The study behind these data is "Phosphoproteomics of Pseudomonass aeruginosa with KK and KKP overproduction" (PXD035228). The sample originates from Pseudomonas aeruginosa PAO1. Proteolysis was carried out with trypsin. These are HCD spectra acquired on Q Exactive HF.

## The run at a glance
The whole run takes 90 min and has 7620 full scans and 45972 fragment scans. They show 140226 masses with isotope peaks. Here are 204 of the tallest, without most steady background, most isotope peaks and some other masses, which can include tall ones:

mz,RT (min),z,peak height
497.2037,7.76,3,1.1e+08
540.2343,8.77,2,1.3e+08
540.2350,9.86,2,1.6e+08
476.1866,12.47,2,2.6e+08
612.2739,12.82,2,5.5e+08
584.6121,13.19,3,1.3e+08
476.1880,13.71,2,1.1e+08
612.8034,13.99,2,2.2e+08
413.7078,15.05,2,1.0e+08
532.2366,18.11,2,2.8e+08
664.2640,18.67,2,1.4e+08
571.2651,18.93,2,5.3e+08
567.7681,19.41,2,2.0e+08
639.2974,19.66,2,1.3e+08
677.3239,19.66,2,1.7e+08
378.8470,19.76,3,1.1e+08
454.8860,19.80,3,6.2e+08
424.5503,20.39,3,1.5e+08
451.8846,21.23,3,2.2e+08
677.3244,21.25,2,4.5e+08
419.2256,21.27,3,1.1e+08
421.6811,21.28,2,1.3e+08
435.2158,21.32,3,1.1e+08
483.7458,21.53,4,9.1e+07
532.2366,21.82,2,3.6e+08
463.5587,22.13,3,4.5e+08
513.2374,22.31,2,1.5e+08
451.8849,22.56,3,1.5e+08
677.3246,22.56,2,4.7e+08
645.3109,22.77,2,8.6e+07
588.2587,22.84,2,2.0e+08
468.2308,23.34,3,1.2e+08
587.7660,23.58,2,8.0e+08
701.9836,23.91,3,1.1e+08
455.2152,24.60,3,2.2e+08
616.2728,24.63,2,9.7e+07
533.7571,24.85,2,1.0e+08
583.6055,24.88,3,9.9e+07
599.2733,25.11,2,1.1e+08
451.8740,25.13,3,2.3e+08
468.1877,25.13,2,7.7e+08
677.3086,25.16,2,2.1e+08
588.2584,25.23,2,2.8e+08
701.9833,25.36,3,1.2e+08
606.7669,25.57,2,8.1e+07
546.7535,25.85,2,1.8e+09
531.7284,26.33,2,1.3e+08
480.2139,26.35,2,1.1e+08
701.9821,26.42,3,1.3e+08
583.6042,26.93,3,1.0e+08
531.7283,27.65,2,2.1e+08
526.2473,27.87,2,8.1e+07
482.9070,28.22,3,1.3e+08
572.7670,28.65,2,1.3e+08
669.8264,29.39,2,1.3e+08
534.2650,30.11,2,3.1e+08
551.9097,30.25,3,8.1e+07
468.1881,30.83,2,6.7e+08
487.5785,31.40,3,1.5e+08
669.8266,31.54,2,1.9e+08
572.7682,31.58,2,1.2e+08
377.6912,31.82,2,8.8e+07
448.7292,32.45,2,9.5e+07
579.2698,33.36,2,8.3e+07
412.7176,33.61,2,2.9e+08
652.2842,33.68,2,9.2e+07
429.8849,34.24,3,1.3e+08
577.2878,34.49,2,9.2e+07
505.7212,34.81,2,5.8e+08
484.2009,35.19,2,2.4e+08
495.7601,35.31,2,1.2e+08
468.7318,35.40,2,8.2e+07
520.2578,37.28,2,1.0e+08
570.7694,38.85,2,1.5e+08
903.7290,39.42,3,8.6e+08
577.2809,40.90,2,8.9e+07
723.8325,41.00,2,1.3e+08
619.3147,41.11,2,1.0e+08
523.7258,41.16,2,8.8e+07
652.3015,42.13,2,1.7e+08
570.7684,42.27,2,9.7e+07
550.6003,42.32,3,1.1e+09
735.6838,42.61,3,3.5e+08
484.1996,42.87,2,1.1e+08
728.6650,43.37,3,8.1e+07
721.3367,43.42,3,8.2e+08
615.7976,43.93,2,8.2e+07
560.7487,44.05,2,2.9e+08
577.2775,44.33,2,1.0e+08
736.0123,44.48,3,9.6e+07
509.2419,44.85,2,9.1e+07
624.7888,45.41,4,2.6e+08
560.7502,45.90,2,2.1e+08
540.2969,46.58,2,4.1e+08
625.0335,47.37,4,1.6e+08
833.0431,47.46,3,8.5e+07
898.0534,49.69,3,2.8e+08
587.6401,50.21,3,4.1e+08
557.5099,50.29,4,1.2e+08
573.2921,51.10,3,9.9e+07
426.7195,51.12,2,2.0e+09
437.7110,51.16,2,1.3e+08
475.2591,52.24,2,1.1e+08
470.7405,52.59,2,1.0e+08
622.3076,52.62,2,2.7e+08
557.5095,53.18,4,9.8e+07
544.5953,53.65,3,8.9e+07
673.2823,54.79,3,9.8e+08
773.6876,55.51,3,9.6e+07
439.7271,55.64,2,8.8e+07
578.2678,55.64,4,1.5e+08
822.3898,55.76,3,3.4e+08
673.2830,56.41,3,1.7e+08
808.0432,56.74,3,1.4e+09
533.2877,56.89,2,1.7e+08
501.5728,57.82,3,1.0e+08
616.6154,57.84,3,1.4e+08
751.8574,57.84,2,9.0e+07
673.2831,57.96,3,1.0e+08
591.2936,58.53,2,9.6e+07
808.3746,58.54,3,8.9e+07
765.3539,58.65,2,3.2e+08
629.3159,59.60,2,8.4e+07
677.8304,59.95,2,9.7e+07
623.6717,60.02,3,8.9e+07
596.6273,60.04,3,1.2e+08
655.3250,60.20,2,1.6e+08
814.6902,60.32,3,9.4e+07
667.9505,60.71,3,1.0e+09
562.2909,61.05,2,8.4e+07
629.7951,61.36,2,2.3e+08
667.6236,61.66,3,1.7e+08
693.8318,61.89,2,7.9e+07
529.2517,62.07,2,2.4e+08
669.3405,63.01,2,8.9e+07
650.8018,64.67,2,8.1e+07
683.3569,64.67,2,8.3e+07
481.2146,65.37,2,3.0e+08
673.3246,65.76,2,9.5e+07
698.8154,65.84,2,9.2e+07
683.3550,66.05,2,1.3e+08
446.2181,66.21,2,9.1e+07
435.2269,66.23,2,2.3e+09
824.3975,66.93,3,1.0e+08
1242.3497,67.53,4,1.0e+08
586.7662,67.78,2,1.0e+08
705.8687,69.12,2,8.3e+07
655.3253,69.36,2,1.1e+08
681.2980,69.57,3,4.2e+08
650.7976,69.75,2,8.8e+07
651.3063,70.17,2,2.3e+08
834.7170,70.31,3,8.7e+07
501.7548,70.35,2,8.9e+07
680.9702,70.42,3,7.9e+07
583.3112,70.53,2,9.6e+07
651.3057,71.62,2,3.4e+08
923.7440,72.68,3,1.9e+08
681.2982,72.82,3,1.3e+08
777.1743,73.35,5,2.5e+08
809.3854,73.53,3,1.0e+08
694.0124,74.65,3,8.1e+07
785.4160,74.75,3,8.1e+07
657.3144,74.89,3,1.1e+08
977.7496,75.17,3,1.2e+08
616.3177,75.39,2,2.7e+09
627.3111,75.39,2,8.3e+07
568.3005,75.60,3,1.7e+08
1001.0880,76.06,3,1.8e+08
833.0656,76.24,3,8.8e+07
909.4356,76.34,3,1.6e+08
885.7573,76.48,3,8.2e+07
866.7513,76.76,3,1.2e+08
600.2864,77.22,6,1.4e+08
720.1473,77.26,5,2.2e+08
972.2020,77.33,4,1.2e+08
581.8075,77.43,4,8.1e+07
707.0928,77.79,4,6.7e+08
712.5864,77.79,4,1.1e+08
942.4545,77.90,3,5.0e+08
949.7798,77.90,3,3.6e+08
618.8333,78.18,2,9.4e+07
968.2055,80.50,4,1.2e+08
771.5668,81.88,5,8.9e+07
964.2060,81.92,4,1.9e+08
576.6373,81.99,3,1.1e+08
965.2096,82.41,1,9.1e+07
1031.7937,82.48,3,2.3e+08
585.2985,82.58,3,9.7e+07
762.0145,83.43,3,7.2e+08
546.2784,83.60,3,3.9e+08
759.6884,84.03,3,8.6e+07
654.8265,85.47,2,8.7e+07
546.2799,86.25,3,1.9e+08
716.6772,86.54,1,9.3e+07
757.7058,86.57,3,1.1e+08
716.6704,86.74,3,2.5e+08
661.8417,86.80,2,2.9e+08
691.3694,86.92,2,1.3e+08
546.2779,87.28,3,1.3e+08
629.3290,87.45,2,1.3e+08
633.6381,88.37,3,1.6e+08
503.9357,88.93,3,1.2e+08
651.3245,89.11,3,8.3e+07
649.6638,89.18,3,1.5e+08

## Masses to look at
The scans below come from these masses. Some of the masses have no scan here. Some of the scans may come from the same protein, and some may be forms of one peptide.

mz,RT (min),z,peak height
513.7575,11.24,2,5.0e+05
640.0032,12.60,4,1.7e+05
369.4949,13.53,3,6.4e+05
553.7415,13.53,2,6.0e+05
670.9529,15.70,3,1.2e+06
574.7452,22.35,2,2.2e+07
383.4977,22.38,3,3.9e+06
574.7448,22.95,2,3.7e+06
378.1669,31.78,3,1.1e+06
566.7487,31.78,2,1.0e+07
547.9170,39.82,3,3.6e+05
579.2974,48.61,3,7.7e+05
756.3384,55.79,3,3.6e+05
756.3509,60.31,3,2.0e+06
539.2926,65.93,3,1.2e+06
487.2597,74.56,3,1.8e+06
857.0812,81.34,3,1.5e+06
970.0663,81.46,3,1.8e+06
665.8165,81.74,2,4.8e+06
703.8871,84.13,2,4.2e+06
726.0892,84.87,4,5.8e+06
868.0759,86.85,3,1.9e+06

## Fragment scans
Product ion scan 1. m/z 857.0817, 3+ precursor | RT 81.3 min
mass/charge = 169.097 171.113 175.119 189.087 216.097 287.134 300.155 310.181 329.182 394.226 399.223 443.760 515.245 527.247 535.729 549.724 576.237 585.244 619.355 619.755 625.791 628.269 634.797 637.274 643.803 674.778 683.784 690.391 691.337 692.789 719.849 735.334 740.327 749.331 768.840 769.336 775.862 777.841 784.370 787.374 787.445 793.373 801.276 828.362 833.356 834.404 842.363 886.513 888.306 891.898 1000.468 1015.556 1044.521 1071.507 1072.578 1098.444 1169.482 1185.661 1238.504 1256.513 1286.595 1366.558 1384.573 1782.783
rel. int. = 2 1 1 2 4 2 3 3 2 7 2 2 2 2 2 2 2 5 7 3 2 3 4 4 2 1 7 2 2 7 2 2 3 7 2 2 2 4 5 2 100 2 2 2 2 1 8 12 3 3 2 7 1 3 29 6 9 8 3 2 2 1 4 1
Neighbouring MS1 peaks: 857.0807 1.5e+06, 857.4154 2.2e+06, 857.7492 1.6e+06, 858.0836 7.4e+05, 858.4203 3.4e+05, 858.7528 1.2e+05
Annotation: 175.12: y1 +R | 619.36: y5 | 310.18: y5(2+) | 690.39: y6 +A | 787.45: y7 +P | 394.23: y7(2+) | 886.51: y8 +V | 443.76: y8(2+) | 1015.56: y9 +E | 1072.58: y10 +G | 1185.66: y11 +L | 189.09: b2 +TS | 801.28: b7 | 888.31: b8 +S | 1098.44: b10 +PL | 549.72: b10(2+) | 1169.48: b11 +A | 585.24: b11(2+) | 1256.51: b12 +S | 1384.57: b13 +Q | 692.79: b13(2+) | 749.33: b14(2+) +L | 777.84: b15(2+) +G | 842.36: b16(2+) +E | 1782.78: b17 +V | 891.90: b17(2+) | 1000.47: b10-H3PO4 | 1071.51: b11-H3PO4 | 576.24: b11-H2O(2+) | 1238.50: b12-H2O | 619.76: b12-H2O(2+) | 1286.60: b13-H3PO4 | 1366.56: b13-H2O | 643.80: b13-H3PO4(2+) | 683.78: b13-H2O(2+) | 740.33: b14-H2O(2+) | 768.84: b15-H2O(2+) | 769.34: b15-NH3(2+) | 793.37: b16-H3PO4(2+) | 833.36: b16-H2O(2+) | 169.10: int PA | 171.11: int LG | 216.10: int SQ | 287.13: int ASQ | 300.16: int LGE | 329.18: int SQL | 399.22: int LGEV
ID: TSS(ph)SSDRSPLASQLGEVPAPLYAR
ID confidence: 0.40
Alternative assignments: TSSS(ph)SDRSPLASQLGEVPAPLYAR [0.25]; TSSSS(ph)DRSPLASQLGEVPAPLYAR [0.25]
Positional isomers that this scan does not fully resolve.

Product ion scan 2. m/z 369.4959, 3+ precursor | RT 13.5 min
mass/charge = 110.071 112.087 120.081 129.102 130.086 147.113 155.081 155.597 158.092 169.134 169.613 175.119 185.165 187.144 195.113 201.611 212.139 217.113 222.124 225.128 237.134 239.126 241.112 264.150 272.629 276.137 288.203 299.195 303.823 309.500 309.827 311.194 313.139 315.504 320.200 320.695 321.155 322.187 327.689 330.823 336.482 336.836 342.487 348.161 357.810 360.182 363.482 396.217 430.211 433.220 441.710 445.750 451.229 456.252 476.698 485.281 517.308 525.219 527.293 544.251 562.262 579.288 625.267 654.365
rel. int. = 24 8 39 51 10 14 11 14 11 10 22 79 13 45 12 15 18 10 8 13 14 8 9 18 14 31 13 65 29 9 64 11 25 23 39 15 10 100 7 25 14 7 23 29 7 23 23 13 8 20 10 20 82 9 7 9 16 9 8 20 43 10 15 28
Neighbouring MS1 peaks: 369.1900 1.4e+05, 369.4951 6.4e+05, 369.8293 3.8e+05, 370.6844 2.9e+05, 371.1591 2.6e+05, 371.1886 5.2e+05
Annotation: 175.12: y1 +R | 322.19: y2 +F | 451.23: y3 +E | 579.29: y4 +Q | 276.14: b2 +M(ox)K | 158.09: y1-NH3 | 433.22: y3-H2O | 217.11: y3-H2O(2+) | 562.26: y4-NH3 | 212.14: b2-CH4SO | 430.21: b4-H3PO4 | 336.84: precursor-H3PO4(3+) | 348.16: precursor-CH4SO(3+) | 112.09: imm(R-NH3) | 120.08: imm(F)
ID: M(ox)KT(ph)AQEFR
ID confidence: 0.99

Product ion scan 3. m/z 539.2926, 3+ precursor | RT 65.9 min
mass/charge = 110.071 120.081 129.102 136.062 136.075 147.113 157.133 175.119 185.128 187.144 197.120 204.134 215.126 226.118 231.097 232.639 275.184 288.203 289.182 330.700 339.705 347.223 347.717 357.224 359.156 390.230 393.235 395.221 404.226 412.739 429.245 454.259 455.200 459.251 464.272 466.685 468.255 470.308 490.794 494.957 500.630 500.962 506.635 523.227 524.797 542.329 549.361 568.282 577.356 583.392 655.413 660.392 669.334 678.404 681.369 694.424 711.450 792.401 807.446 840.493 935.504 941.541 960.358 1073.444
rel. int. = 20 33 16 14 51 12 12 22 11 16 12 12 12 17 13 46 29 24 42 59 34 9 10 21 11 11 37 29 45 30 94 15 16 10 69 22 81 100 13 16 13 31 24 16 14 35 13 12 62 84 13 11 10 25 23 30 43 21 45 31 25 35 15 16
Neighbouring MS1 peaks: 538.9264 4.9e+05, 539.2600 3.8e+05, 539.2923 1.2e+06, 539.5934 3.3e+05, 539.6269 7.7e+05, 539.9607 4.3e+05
Annotation: 175.12: y1 +R | 288.20: y2 +L | 455.20: y3 +S(ph) | 568.28: y4 +I | 681.37: y5 +L | 393.24: b3 +RVH | 197.12: b3(2+) | 464.27: b4 +A | 232.64: b4(2+) | 577.36: b5 +L | 289.18: b5(2+) | 678.40: b6 +T | 339.71: b6(2+) | 807.45: b7 +E | 404.23: b7(2+) | 935.50: b8 +Q | 468.26: b8(2+) | 524.80: b9(2+) +L | 357.22: y3-H3PO4 | 470.31: y4-H3PO4 | 583.39: y5-H3PO4 | 711.45: y6-H3PO4 | 792.40: y6-NH3 | 840.49: y7-H3PO4 | 941.54: y8-H3PO4 | 120.08: b2-NH3(2+) | 660.39: b6-H2O | 330.70: b6-H2O(2+) | 395.22: b7-H2O(2+) | 459.25: b8-H2O(2+) | 549.36: a5 | 506.64: precursor-H3PO4(3+) | 157.13: int AL-CO | 185.13: int AL | 231.10: int TE | 359.16: int TEQ | 110.07: imm(H)
ID: RVHALTEQLIS(ph)LR
ID confidence: 0.99

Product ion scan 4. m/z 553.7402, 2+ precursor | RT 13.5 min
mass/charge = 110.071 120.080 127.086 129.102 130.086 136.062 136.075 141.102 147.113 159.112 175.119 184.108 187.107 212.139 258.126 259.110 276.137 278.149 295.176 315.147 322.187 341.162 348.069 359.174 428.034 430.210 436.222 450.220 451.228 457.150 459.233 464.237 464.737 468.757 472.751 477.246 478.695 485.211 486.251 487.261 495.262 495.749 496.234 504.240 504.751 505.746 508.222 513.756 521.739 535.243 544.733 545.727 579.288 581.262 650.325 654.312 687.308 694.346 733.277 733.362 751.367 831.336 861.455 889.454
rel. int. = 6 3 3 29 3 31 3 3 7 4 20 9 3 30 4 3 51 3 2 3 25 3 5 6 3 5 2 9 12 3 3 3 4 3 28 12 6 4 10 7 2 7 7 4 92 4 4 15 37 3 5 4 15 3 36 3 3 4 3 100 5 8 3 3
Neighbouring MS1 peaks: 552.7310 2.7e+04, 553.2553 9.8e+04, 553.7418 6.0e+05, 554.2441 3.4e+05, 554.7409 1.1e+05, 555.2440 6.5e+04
The same neutral mass as scan 2, at another charge and at about the same time. Recurring here: scan 2's b2, y1, y2, y3 and y4.
Annotation: 175.12: y1 +R | 322.19: y2 +F | 451.23: y3 +E | 579.29: y4 +Q | 650.33: y5 +A | 831.34: y6 +T(ph) | 276.14: b2 +M(ox)K | 457.15: b3 +T(ph) | 733.36: y6-H3PO4 | 861.46: y7-H3PO4 | 212.14: b2-CH4SO | 258.13: b2-H2O | 259.11: b2-NH3 | 359.17: b3-H3PO4 | 430.21: b4-H3PO4 | 687.31: b6-H3PO4 | 504.75: precursor-H3PO4(2+) | 521.74: precursor-CH4SO(2+) | 544.73: precursor-H2O(2+) | 120.08: imm(F)
ID: M(ox)KT(ph)AQEFR
ID confidence: 0.99

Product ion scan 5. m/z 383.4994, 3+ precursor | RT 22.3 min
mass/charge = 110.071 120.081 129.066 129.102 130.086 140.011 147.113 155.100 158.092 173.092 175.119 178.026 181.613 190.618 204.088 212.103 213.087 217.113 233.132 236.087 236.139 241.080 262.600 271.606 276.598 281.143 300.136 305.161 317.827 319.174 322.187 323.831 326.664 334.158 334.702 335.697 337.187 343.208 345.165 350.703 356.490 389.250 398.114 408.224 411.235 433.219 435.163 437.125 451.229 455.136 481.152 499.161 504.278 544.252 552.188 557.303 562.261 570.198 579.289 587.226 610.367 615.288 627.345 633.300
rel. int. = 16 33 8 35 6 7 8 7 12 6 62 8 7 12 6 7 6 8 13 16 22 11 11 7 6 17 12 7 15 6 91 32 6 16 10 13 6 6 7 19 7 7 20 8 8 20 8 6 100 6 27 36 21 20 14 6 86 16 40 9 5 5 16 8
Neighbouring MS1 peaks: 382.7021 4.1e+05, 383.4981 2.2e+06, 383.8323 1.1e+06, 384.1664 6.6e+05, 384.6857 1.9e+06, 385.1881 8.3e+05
Relative to scan 2, this peptide measures about 42.01 Da heavier. Shared peaks include scan 2's y1, y2, y3 and y4.
Annotation: 175.12: y1 +R | 322.19: y2 +F | 451.23: y3 +E | 579.29: y4 +Q | 499.16: b3 +(ac)-M(ox)KT(ph) | 570.20: b4 +A | 158.09: y1-NH3 | 305.16: y2-NH3 | 433.22: y3-H2O | 217.11: y3-H2O(2+) | 562.26: y4-NH3 | 281.14: y4-H2O(2+) | 633.30: y5-NH3 | 300.14: b2-H2O | 435.16: b3-CH4SO | 481.15: b3-H2O | 241.08: b3-H2O(2+) | 552.19: b4-H2O | 276.60: b4-H2O(2+) | 120.08: imm(F)
ID: (ac)-M(ox)KT(ph)AQEFR
ID confidence: 0.98

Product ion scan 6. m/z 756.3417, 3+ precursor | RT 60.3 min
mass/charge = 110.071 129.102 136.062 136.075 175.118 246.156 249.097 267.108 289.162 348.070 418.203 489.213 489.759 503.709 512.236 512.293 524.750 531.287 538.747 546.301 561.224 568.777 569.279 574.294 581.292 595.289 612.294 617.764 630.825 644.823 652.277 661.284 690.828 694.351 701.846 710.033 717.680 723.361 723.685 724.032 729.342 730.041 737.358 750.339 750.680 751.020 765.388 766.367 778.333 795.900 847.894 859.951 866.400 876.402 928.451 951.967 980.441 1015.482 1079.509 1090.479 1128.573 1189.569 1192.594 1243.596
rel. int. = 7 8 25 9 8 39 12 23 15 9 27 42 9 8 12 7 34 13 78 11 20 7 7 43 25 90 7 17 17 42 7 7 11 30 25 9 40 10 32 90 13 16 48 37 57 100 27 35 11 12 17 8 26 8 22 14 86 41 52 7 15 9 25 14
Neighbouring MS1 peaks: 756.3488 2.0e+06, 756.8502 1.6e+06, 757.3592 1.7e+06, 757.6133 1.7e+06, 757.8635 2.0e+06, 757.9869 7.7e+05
Annotation: 175.12: y1 +R | 246.16: y2 +A | 418.20: y4 +GD | 531.29: y5 +L | 694.35: y6 +Y | 765.39: y7 +A | 928.45: y8 +Y | 1015.48: y9 +S | 1128.57: y10 +I | 1243.60: y11 +D | 690.83: y12(2+) +H | 795.90: y14(2+) +PL | 859.95: y15(2+) +K | 267.11: b2 +EH | 951.97: y17-H3PO4(2+) | 249.10: b2-H2O | 503.71: b8-H2O(2+) | 561.22: b9-H2O(2+) | 617.76: b10-H2O(2+) | 661.28: b11-H2O(2+) | 778.33: b13-H2O(2+) | 723.69: precursor-H3PO4(3+) | 750.34: precursor-H2O(3+) | 110.07: imm(H) | 136.08: imm(Y) | 750.68: precursor-H2O(3+) isotope | 751.02: precursor-H2O(3+) 2nd isotope
ID: EHS(ph)DKPLHDISYAYLGDAR
ID confidence: 0.99

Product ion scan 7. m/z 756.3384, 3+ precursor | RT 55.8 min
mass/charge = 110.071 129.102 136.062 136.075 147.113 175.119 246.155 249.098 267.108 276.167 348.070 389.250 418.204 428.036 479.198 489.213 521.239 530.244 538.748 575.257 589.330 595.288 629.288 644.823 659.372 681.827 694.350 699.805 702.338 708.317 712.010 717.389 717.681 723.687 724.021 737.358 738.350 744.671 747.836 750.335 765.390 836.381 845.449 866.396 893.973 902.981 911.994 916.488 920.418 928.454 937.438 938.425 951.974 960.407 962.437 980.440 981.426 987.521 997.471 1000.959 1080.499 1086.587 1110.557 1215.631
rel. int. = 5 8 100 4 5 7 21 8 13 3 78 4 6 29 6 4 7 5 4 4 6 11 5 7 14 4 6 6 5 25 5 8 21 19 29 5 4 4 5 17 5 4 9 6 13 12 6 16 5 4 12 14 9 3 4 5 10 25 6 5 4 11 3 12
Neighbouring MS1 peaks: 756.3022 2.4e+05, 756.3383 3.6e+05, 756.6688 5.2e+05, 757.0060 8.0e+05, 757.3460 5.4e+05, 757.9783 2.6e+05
Same precursor as scan 6, but 5 min earlier. A modification may sit on another residue here, which would move the fragments between the two sites. The peaks in common include scan 6's b2, y1, y2, y4, y6, y7 and y8.
Annotation: 175.12: y1 +R | 246.16: y2 +A | 418.20: y4 +GD | 694.35: y6 +YL | 765.39: y7 +A | 928.45: y8 +Y | 1000.96: y17(2+) | 267.11: b2 +EH | 530.24: b9(2+) | 997.47: y9-H3PO4 | 1110.56: y10-H3PO4 | 681.83: y12-H3PO4(2+) | 951.97: y17-H3PO4(2+) | 249.10: b2-H2O | 521.24: b9-H2O(2+) | 738.35: b13-H3PO4(2+) | 962.44: b17-H3PO4(2+) | 723.69: precursor-H3PO4(3+) | 750.34: precursor-H2O(3+) | 110.07: imm(H) | 136.08: imm(Y) | 724.02: precursor-H3PO4(3+) isotope
ID: EHSDKPLHDIS(ph)YAYLGDAR
ID confidence: 0.98

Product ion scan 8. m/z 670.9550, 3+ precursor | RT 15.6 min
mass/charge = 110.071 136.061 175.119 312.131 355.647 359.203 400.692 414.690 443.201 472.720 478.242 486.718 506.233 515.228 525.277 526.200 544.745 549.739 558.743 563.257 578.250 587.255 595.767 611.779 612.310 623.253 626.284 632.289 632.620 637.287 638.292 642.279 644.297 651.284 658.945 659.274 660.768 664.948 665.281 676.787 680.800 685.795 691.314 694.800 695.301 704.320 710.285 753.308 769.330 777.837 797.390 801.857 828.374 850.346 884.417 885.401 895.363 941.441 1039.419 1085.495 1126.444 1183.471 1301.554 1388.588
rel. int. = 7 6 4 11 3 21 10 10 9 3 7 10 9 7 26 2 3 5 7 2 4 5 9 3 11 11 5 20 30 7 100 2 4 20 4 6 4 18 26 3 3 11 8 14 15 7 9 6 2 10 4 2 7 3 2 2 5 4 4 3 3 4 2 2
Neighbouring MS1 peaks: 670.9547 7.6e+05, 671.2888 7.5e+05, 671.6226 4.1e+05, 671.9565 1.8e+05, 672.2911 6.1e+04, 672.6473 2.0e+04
Annotation: 175.12: y1 +R | 359.20: y3 +PS | 526.20: y4 +S(ph) | 623.25: y5 +P | 312.13: y5(2+) | 710.29: y6 +S | 355.65: y6(2+) | 895.36: y8 +GQ | 1039.42: y10 +GS | 1126.44: y11 +S | 1183.47: y12 +G | 660.77: y13(2+) +H | 753.31: y15(2+) +GQ | 850.35: y17(2+) +GH | 506.23: b5 | 563.26: b6 +G | 691.31: b7 +Q | 828.37: b8 +H | 414.69: b8(2+) | 885.40: b9 +G | 443.20: b9(2+) | 486.72: b10(2+) +S | 515.23: b11(2+) +G | 558.74: b12(2+) +S | 587.26: b13(2+) +G | 1301.55: b14 +Q | 651.28: b14(2+) | 1388.59: b15 +S | 694.80: b15(2+) | 525.28: y5-H3PO4 | 612.31: y6-H3PO4 | 797.39: y8-H3PO4 | 884.42: y9-H3PO4 | 941.44: y10-H3PO4 | 1085.50: y12-H3PO4 | 611.78: y13-H3PO4(2+) | 704.32: y15-H3PO4(2+) | 549.74: b12-H2O(2+) | 578.25: b13-H2O(2+) | 642.28: b14-H2O(2+) | 685.80: b15-H2O(2+) | 777.84: b17-H3PO4(2+) | 478.24: a5 | 638.29: precursor-H3PO4(3+) | 664.95: precursor-H2O(3+) | 665.28: precursor-NH3(3+) | 110.07: imm(H) | 695.30: b15(2+) isotope
ID: (pyro)-QSLGHGQHGSGSGQSPS(ph)PSR
ID confidence: 0.99

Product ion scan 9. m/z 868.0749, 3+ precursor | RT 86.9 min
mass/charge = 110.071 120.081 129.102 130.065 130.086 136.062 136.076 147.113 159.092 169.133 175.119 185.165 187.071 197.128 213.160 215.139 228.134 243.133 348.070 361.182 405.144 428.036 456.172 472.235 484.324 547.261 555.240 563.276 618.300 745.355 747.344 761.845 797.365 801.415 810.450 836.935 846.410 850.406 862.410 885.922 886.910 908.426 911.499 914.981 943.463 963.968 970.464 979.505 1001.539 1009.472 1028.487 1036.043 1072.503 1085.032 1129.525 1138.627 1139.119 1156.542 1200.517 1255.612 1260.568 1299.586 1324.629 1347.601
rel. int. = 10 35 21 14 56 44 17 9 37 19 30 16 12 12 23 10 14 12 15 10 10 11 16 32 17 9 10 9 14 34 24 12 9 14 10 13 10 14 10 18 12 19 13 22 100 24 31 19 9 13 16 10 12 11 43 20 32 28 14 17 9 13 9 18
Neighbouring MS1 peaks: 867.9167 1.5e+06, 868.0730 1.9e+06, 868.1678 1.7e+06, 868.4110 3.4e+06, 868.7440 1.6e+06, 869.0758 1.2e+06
Annotation: 175.12: y1 +R | 361.18: y3 +GE | 547.26: y4 +W | 618.30: y5 +A | 747.34: y6 +E | 846.41: y7 +V | 943.46: y8 +P | 472.24: y8(2+) | 1072.50: y9 +E | 1129.53: y10 +G | 1260.57: y11 +M | 1347.60: y12 +S | 970.46: b9 | 1156.54: b10 +W | 1255.61: b11 +V | 1028.49: b19(2+) | 1324.63: b12-H2O | 129.10: a2 | 169.13: int PV-CO | 187.07: int GE | 197.13: int PV | 405.14: int SMGE | 110.07: imm(H) | 120.08: imm(F) | 159.09: imm(W)
ID: GVDFVHTDVWVSMGEPVEAWGER
ID confidence: 0.99

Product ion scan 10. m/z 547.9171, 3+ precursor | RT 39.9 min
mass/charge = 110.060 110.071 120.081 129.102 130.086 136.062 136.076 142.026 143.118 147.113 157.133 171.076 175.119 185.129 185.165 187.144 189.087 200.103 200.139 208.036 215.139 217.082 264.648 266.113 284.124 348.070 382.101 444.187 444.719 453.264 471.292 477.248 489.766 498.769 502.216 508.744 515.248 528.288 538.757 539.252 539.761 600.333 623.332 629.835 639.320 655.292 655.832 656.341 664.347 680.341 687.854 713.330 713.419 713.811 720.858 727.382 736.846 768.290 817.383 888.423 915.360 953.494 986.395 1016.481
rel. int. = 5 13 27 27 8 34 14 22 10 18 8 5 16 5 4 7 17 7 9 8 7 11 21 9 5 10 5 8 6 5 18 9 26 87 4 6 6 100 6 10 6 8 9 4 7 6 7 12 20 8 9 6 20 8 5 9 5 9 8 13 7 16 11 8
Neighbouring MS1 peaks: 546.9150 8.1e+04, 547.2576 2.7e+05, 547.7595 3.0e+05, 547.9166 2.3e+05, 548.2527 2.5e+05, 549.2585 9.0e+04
Annotation: 175.12: y1 +R | 528.29: y4 +PQQ | 264.65: y4(2+) | 656.34: y5 +Q | 727.38: y6 +A | 629.84: y10(2+) | 713.33: y11(2+) +S(ph) | 217.08: b2 +SE | 768.29: b6 | 915.36: b7 +F | 986.40: b8 +A | 639.32: y5-NH3 | 664.35: y11-H3PO4(2+) | 817.38: b7-H3PO4 | 888.42: b8-H3PO4 | 1016.48: b9-H3PO4 | 508.74: b9-H3PO4(2+) | 189.09: a2 | 120.08: imm(F)
ID: SES(ph)DRLFAQPQQR
ID confidence: 0.99

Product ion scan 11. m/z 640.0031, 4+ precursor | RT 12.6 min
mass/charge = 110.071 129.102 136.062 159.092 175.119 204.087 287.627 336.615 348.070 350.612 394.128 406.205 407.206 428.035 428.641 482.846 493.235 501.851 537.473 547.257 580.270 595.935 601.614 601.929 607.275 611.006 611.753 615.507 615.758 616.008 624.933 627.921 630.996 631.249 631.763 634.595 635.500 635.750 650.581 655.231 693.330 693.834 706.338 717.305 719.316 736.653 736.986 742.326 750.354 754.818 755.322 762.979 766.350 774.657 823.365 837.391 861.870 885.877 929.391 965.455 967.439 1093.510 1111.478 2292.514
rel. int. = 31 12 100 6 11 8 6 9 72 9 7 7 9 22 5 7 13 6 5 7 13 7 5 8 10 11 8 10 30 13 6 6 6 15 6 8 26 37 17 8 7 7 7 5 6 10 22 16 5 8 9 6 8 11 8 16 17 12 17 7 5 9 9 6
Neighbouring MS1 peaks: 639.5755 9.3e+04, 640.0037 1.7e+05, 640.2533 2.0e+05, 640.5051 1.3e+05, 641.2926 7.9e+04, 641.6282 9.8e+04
Annotation: 175.12: y1 +R | 406.21: y4 +SSG | 493.24: y5 +S | 580.27: y6 +S | 766.35: y7 +W | 823.37: y8 +G | 1111.48: y12 | 717.31: y15(2+) +GQH | 885.88: y18(2+) +SSY | 929.39: y19(2+) +S | 350.61: b7(2+) | 394.13: b8(2+) +S | 655.23: b13(2+) | 482.85: b14(3+) +H | 501.85: b15(3+) +G | 615.76: y13-H2O(2+) | 428.64: b9-H2O(2+) | 615.51: precursor-H3PO4(4+) | 635.50: precursor-H2O(4+) | 635.75: precursor-NH3(4+) | 110.07: imm(H) | 159.09: imm(W)
ID: HGSGS(ph)GHSSSYGQHGSGSGWSSSSGR
ID confidence: 0.50
Alternative assignments: HGS(ph)GSGHSSSYGQHGSGSGWSSSSGR [0.45]
Positional isomers that this scan does not fully resolve.

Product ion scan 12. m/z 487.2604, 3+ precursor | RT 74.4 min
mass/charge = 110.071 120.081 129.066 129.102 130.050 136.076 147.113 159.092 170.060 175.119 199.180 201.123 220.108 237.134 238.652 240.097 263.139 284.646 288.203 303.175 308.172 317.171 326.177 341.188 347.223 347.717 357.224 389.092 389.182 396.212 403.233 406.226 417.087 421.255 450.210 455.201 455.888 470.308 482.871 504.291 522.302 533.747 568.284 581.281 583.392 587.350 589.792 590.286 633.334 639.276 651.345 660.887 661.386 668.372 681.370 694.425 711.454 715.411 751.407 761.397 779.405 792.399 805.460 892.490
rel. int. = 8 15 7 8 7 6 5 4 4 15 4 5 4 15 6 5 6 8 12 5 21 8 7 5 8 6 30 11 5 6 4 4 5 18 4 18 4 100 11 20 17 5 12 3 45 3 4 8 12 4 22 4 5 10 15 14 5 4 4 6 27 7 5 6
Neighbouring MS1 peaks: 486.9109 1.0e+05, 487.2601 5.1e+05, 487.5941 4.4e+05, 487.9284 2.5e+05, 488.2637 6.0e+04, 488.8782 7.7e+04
Relative to scan 3, the neutral mass is about 156.10 Da lighter. Recurring here: scan 3's y1, y2, y3, y4 and y5. Shifted by that mass: scan 3's b3 to 237.13 (b2 here), b4 to 308.17 (b3 here), b5 to 421.26 (b4 here), b6 to 522.30 (b5 here), b7 to 651.35 (b6 here).
Annotation: 175.12: y1 +R | 288.20: y2 +L | 455.20: y3 +S(ph) | 568.28: y4 +I | 284.65: y4(2+) | 681.37: y5 +L | 341.19: y5(2+) | 237.13: b2 +VH | 308.17: b3 +A | 421.26: b4 +L | 522.30: b5 +T | 651.35: b6 +E | 326.18: b6(2+) | 779.41: b7 +Q | 892.49: b8 +L | 357.22: y3-H3PO4 | 470.31: y4-H3PO4 | 583.39: y5-H3PO4 | 711.45: y6-H3PO4 | 792.40: y6-NH3 | 396.21: y6-H2O(2+) | 504.29: b5-H2O | 633.33: b6-H2O | 317.17: b6-H2O(2+) | 761.40: b7-H2O | 751.41: a7 | 110.07: imm(H)
ID: VHALTEQLIS(ph)LR
ID confidence: 0.99

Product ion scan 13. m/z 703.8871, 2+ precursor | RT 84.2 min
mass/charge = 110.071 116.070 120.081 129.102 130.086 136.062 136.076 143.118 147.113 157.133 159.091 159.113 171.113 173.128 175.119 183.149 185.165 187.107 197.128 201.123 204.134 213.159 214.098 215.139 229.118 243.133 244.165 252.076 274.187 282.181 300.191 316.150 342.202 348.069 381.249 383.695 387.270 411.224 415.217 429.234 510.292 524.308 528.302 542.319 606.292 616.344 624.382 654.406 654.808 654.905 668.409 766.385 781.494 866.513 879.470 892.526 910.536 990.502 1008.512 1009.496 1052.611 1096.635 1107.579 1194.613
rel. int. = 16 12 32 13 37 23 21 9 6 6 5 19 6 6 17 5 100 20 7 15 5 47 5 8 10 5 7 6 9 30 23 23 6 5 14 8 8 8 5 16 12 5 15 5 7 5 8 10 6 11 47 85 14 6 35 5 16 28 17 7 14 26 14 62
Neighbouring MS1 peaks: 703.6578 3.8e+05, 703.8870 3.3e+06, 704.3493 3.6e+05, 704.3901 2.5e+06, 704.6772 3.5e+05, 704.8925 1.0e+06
Annotation: 175.12: y1 +R | 274.19: y2 +V | 387.27: y3 +I | 766.39: y6 +PTT(ph) | 383.70: y6(2+) | 879.47: y7 +L | 1008.51: y8 +E | 1107.58: y9 +V | 1194.61: y10 +S | 213.16: b2 +VI | 300.19: b3 +S | 528.30: b5 +VE | 668.41: y6-H3PO4 | 781.49: y7-H3PO4 | 910.54: y8-H3PO4 | 990.50: y8-H2O | 1096.64: y10-H3PO4 | 282.18: b3-H2O | 381.25: b4-H2O | 510.29: b5-H2O | 185.17: a2 | 159.11: int SV-CO | 173.13: int IS-CO | 187.11: int SV | 201.12: int IS | 215.14: int EL-CO | 229.12: int VE | 243.13: int EL | 316.15: int SVE | 342.20: int VEL | 429.23: int ISVE
ID: VISVELPTT(ph)IVR
ID confidence: 0.50
Alternative assignments: VISVELPT(ph)TIVR [0.50]
Positional isomers that this scan does not fully resolve.

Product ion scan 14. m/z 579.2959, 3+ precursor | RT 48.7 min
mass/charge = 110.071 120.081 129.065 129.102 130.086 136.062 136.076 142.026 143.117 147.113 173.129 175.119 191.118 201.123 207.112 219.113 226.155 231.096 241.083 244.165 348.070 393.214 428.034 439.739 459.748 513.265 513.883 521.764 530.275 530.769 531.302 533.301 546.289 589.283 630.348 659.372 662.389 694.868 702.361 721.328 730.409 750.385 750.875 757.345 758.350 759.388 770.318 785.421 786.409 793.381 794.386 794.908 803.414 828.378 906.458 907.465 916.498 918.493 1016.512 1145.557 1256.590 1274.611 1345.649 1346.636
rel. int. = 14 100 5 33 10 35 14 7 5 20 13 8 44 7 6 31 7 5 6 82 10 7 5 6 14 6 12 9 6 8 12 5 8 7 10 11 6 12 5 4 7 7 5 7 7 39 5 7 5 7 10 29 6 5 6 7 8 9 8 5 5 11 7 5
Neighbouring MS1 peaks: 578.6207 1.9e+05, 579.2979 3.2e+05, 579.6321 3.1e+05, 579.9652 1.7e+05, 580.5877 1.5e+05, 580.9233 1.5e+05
Annotation: 147.11: y1 +K | 244.17: y2 +P | 589.28: y5 +TED | 702.36: y6 +L | 803.41: y7 +T | 916.50: y8 +L | 630.35: y12(2+) | 694.87: y13(2+) +E | 759.39: y14(2+) +E | 794.91: y15(2+) +A | 530.28: y15(3+) | 219.11: b2 +FA | 129.10: y1-H2O | 130.09: y1-NH3 | 226.16: y2-H2O | 750.39: y14-H2O(2+) | 750.88: y14-NH3(2+) | 1016.51: b10-H2O | 191.12: a2 | 129.07: int GA | 231.10: int TE | 120.08: imm(F)
ID: FAEESGAKLTLTEDPK
ID confidence: 0.99

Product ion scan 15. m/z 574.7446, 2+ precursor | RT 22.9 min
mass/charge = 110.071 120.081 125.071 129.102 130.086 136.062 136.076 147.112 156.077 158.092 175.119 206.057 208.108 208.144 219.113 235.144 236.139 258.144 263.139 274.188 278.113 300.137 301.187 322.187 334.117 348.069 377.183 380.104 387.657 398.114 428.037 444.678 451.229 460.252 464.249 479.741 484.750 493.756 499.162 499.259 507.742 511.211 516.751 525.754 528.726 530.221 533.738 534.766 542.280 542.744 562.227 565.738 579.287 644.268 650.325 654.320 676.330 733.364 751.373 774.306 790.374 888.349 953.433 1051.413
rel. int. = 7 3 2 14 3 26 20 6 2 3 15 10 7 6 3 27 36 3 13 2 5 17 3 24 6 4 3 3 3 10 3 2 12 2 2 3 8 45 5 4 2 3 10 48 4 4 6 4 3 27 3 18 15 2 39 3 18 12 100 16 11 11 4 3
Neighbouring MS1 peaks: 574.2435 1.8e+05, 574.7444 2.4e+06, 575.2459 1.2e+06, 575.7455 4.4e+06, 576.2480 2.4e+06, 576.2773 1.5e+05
Same neutral mass as scan 5, in a different charge state. The peaks in common include scan 5's b3, y1, y2, y3 and y4.
Annotation: 175.12: y1 +R | 322.19: y2 +F | 451.23: y3 +E | 579.29: y4 +Q | 650.33: y5 +A | 499.16: b3 +(ac)-M(ox)KT(ph) | 158.09: y1-NH3 | 733.36: y6-H3PO4 | 300.14: b2-H2O | 525.75: precursor-H3PO4(2+) | 542.74: precursor-CH4SO(2+) | 565.74: precursor-H2O(2+) | 120.08: imm(F)
ID: (ac)-M(ox)KT(ph)AQEFR
ID confidence: 0.99

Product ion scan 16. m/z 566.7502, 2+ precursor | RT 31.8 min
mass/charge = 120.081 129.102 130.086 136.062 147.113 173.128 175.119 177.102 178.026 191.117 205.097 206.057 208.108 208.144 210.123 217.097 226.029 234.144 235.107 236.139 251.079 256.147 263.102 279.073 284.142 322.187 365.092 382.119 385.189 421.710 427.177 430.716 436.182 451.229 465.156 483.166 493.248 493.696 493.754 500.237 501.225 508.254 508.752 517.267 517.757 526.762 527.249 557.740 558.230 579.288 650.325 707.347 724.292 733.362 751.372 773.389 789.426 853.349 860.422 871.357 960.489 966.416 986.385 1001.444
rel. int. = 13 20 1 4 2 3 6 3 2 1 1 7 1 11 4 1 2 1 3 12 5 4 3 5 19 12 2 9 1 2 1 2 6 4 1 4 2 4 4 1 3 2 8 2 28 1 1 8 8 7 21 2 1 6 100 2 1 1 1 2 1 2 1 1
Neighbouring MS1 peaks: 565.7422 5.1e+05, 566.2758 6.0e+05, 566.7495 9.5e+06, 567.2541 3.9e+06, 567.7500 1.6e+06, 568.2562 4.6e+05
Against scan 15, this peptide measures about 15.99 Da lighter. Recurring here: scan 15's y1, y2, y3, y4 and y5. Moved by the same mass: that scan's b3 to 483.17.
Annotation: 175.12: y1 +R | 322.19: y2 +F | 451.23: y3 +E | 579.29: y4 +Q | 650.33: y5 +A | 483.17: b3 +(ac)-MKT(ph) | 733.36: y6-H3PO4 | 284.14: b2-H2O | 385.19: b3-H3PO4 | 465.16: b3-H2O | 517.76: precursor-H3PO4(2+) | 557.74: precursor-H2O(2+) | 558.23: precursor-NH3(2+) | 120.08: imm(F)
ID: (ac)-MKT(ph)AQEFR
ID confidence: 0.95

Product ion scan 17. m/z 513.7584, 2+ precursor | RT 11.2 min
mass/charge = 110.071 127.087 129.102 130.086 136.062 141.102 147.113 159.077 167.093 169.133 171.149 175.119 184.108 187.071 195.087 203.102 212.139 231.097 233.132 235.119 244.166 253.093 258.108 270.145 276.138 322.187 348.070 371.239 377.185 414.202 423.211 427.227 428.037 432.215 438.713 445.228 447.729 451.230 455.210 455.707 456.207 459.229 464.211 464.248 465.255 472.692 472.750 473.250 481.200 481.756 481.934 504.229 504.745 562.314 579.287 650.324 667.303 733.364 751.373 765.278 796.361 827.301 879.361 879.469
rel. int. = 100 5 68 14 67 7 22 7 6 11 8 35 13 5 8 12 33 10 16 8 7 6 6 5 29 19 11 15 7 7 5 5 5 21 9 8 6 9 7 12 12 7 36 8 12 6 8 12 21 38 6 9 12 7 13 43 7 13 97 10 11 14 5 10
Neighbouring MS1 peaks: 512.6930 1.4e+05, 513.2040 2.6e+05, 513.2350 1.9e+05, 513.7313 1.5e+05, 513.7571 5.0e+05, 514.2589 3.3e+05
Against scan 4, this peptide measures about 79.96 Da lighter. Recurring here: scan 4's b2, y1, y2, y3, y4 and y5. Moved by the same mass: that scan's b3 to 377.19, y6 to 751.37.
Annotation: 175.12: y1 +R | 322.19: y2 +F | 451.23: y3 +E | 579.29: y4 +Q | 650.32: y5 +A | 751.37: y6 +T | 879.47: y7 +K | 276.14: b2 +M(ox)K | 377.19: b3 +T | 733.36: y6-H2O | 212.14: b2-CH4SO | 481.76: precursor-CH4SO(2+) | 504.75: precursor-H2O(2+)
ID: M(ox)KTAQEFR
ID confidence: 0.99

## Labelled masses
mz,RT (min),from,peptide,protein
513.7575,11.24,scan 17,M(ox)KTAQEFR,efp
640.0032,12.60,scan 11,HGSGS(ph)GHSSSYGQHGSGSGWSSSSGR (site uncertain),"HRNR of Homo sapiens, a contaminant"
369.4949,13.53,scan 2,M(ox)KT(ph)AQEFR,efp
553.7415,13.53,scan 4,M(ox)KT(ph)AQEFR,efp
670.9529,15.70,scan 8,(pyro)-QSLGHGQHGSGSGQSPS(ph)PSR,"HRNR of Homo sapiens, a contaminant"
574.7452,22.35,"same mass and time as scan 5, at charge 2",(ac)-M(ox)KT(ph)AQEFR,efp
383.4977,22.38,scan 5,(ac)-M(ox)KT(ph)AQEFR,efp
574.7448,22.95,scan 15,(ac)-M(ox)KT(ph)AQEFR,efp
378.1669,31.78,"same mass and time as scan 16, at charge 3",(ac)-MKT(ph)AQEFR,efp
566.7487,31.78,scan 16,(ac)-MKT(ph)AQEFR,efp
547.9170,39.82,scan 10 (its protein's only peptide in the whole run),SES(ph)DRLFAQPQQR,cmoA (rests on one peptide)
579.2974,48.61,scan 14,FAEESGAKLTLTEDPK,arcB
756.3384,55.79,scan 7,EHSDKPLHDIS(ph)YAYLGDAR,arcB
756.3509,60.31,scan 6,EHS(ph)DKPLHDISYAYLGDAR,arcB
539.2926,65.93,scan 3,RVHALTEQLIS(ph)LR,mnmE
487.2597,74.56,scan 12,VHALTEQLIS(ph)LR,mnmE
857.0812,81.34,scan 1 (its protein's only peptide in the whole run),TSS(ph)SSDRSPLASQLGEVPAPLYAR (site uncertain),hutC (rests on one peptide)
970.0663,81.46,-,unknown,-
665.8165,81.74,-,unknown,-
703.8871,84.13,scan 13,VISVELPTT(ph)IVR (site uncertain),efp
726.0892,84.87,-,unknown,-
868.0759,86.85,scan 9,GVDFVHTDVWVSMGEPVEAWGER,arcB

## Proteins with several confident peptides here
- Scans 2, 4, 5, 13, 15, 16 and 17: 2 peptides of Elongation factor P (efp, Q9HZZ2). These scans cover residues 1-8 and 121-132 of its 188 residues.
- Scans 3 and 12: 2 peptides of tRNA modification GTPase MnmE (mnmE, Q9HT07). These scans cover residues 155-167 of its 455 residues.
- Scans 6, 7, 9 and 14: 3 peptides of Ornithine carbamoyltransferase, catabolic (arcB, P08308). These scans cover residues 148-166, 205-220 and 225-247 of its 336 residues.
- Scans 8 and 11: 2 peptides of Hornerin (HRNR, Q86YZ3, Homo sapiens), a common contaminant. These scans cover residues 992-1011 and 1365-1390 of its 2850 residues.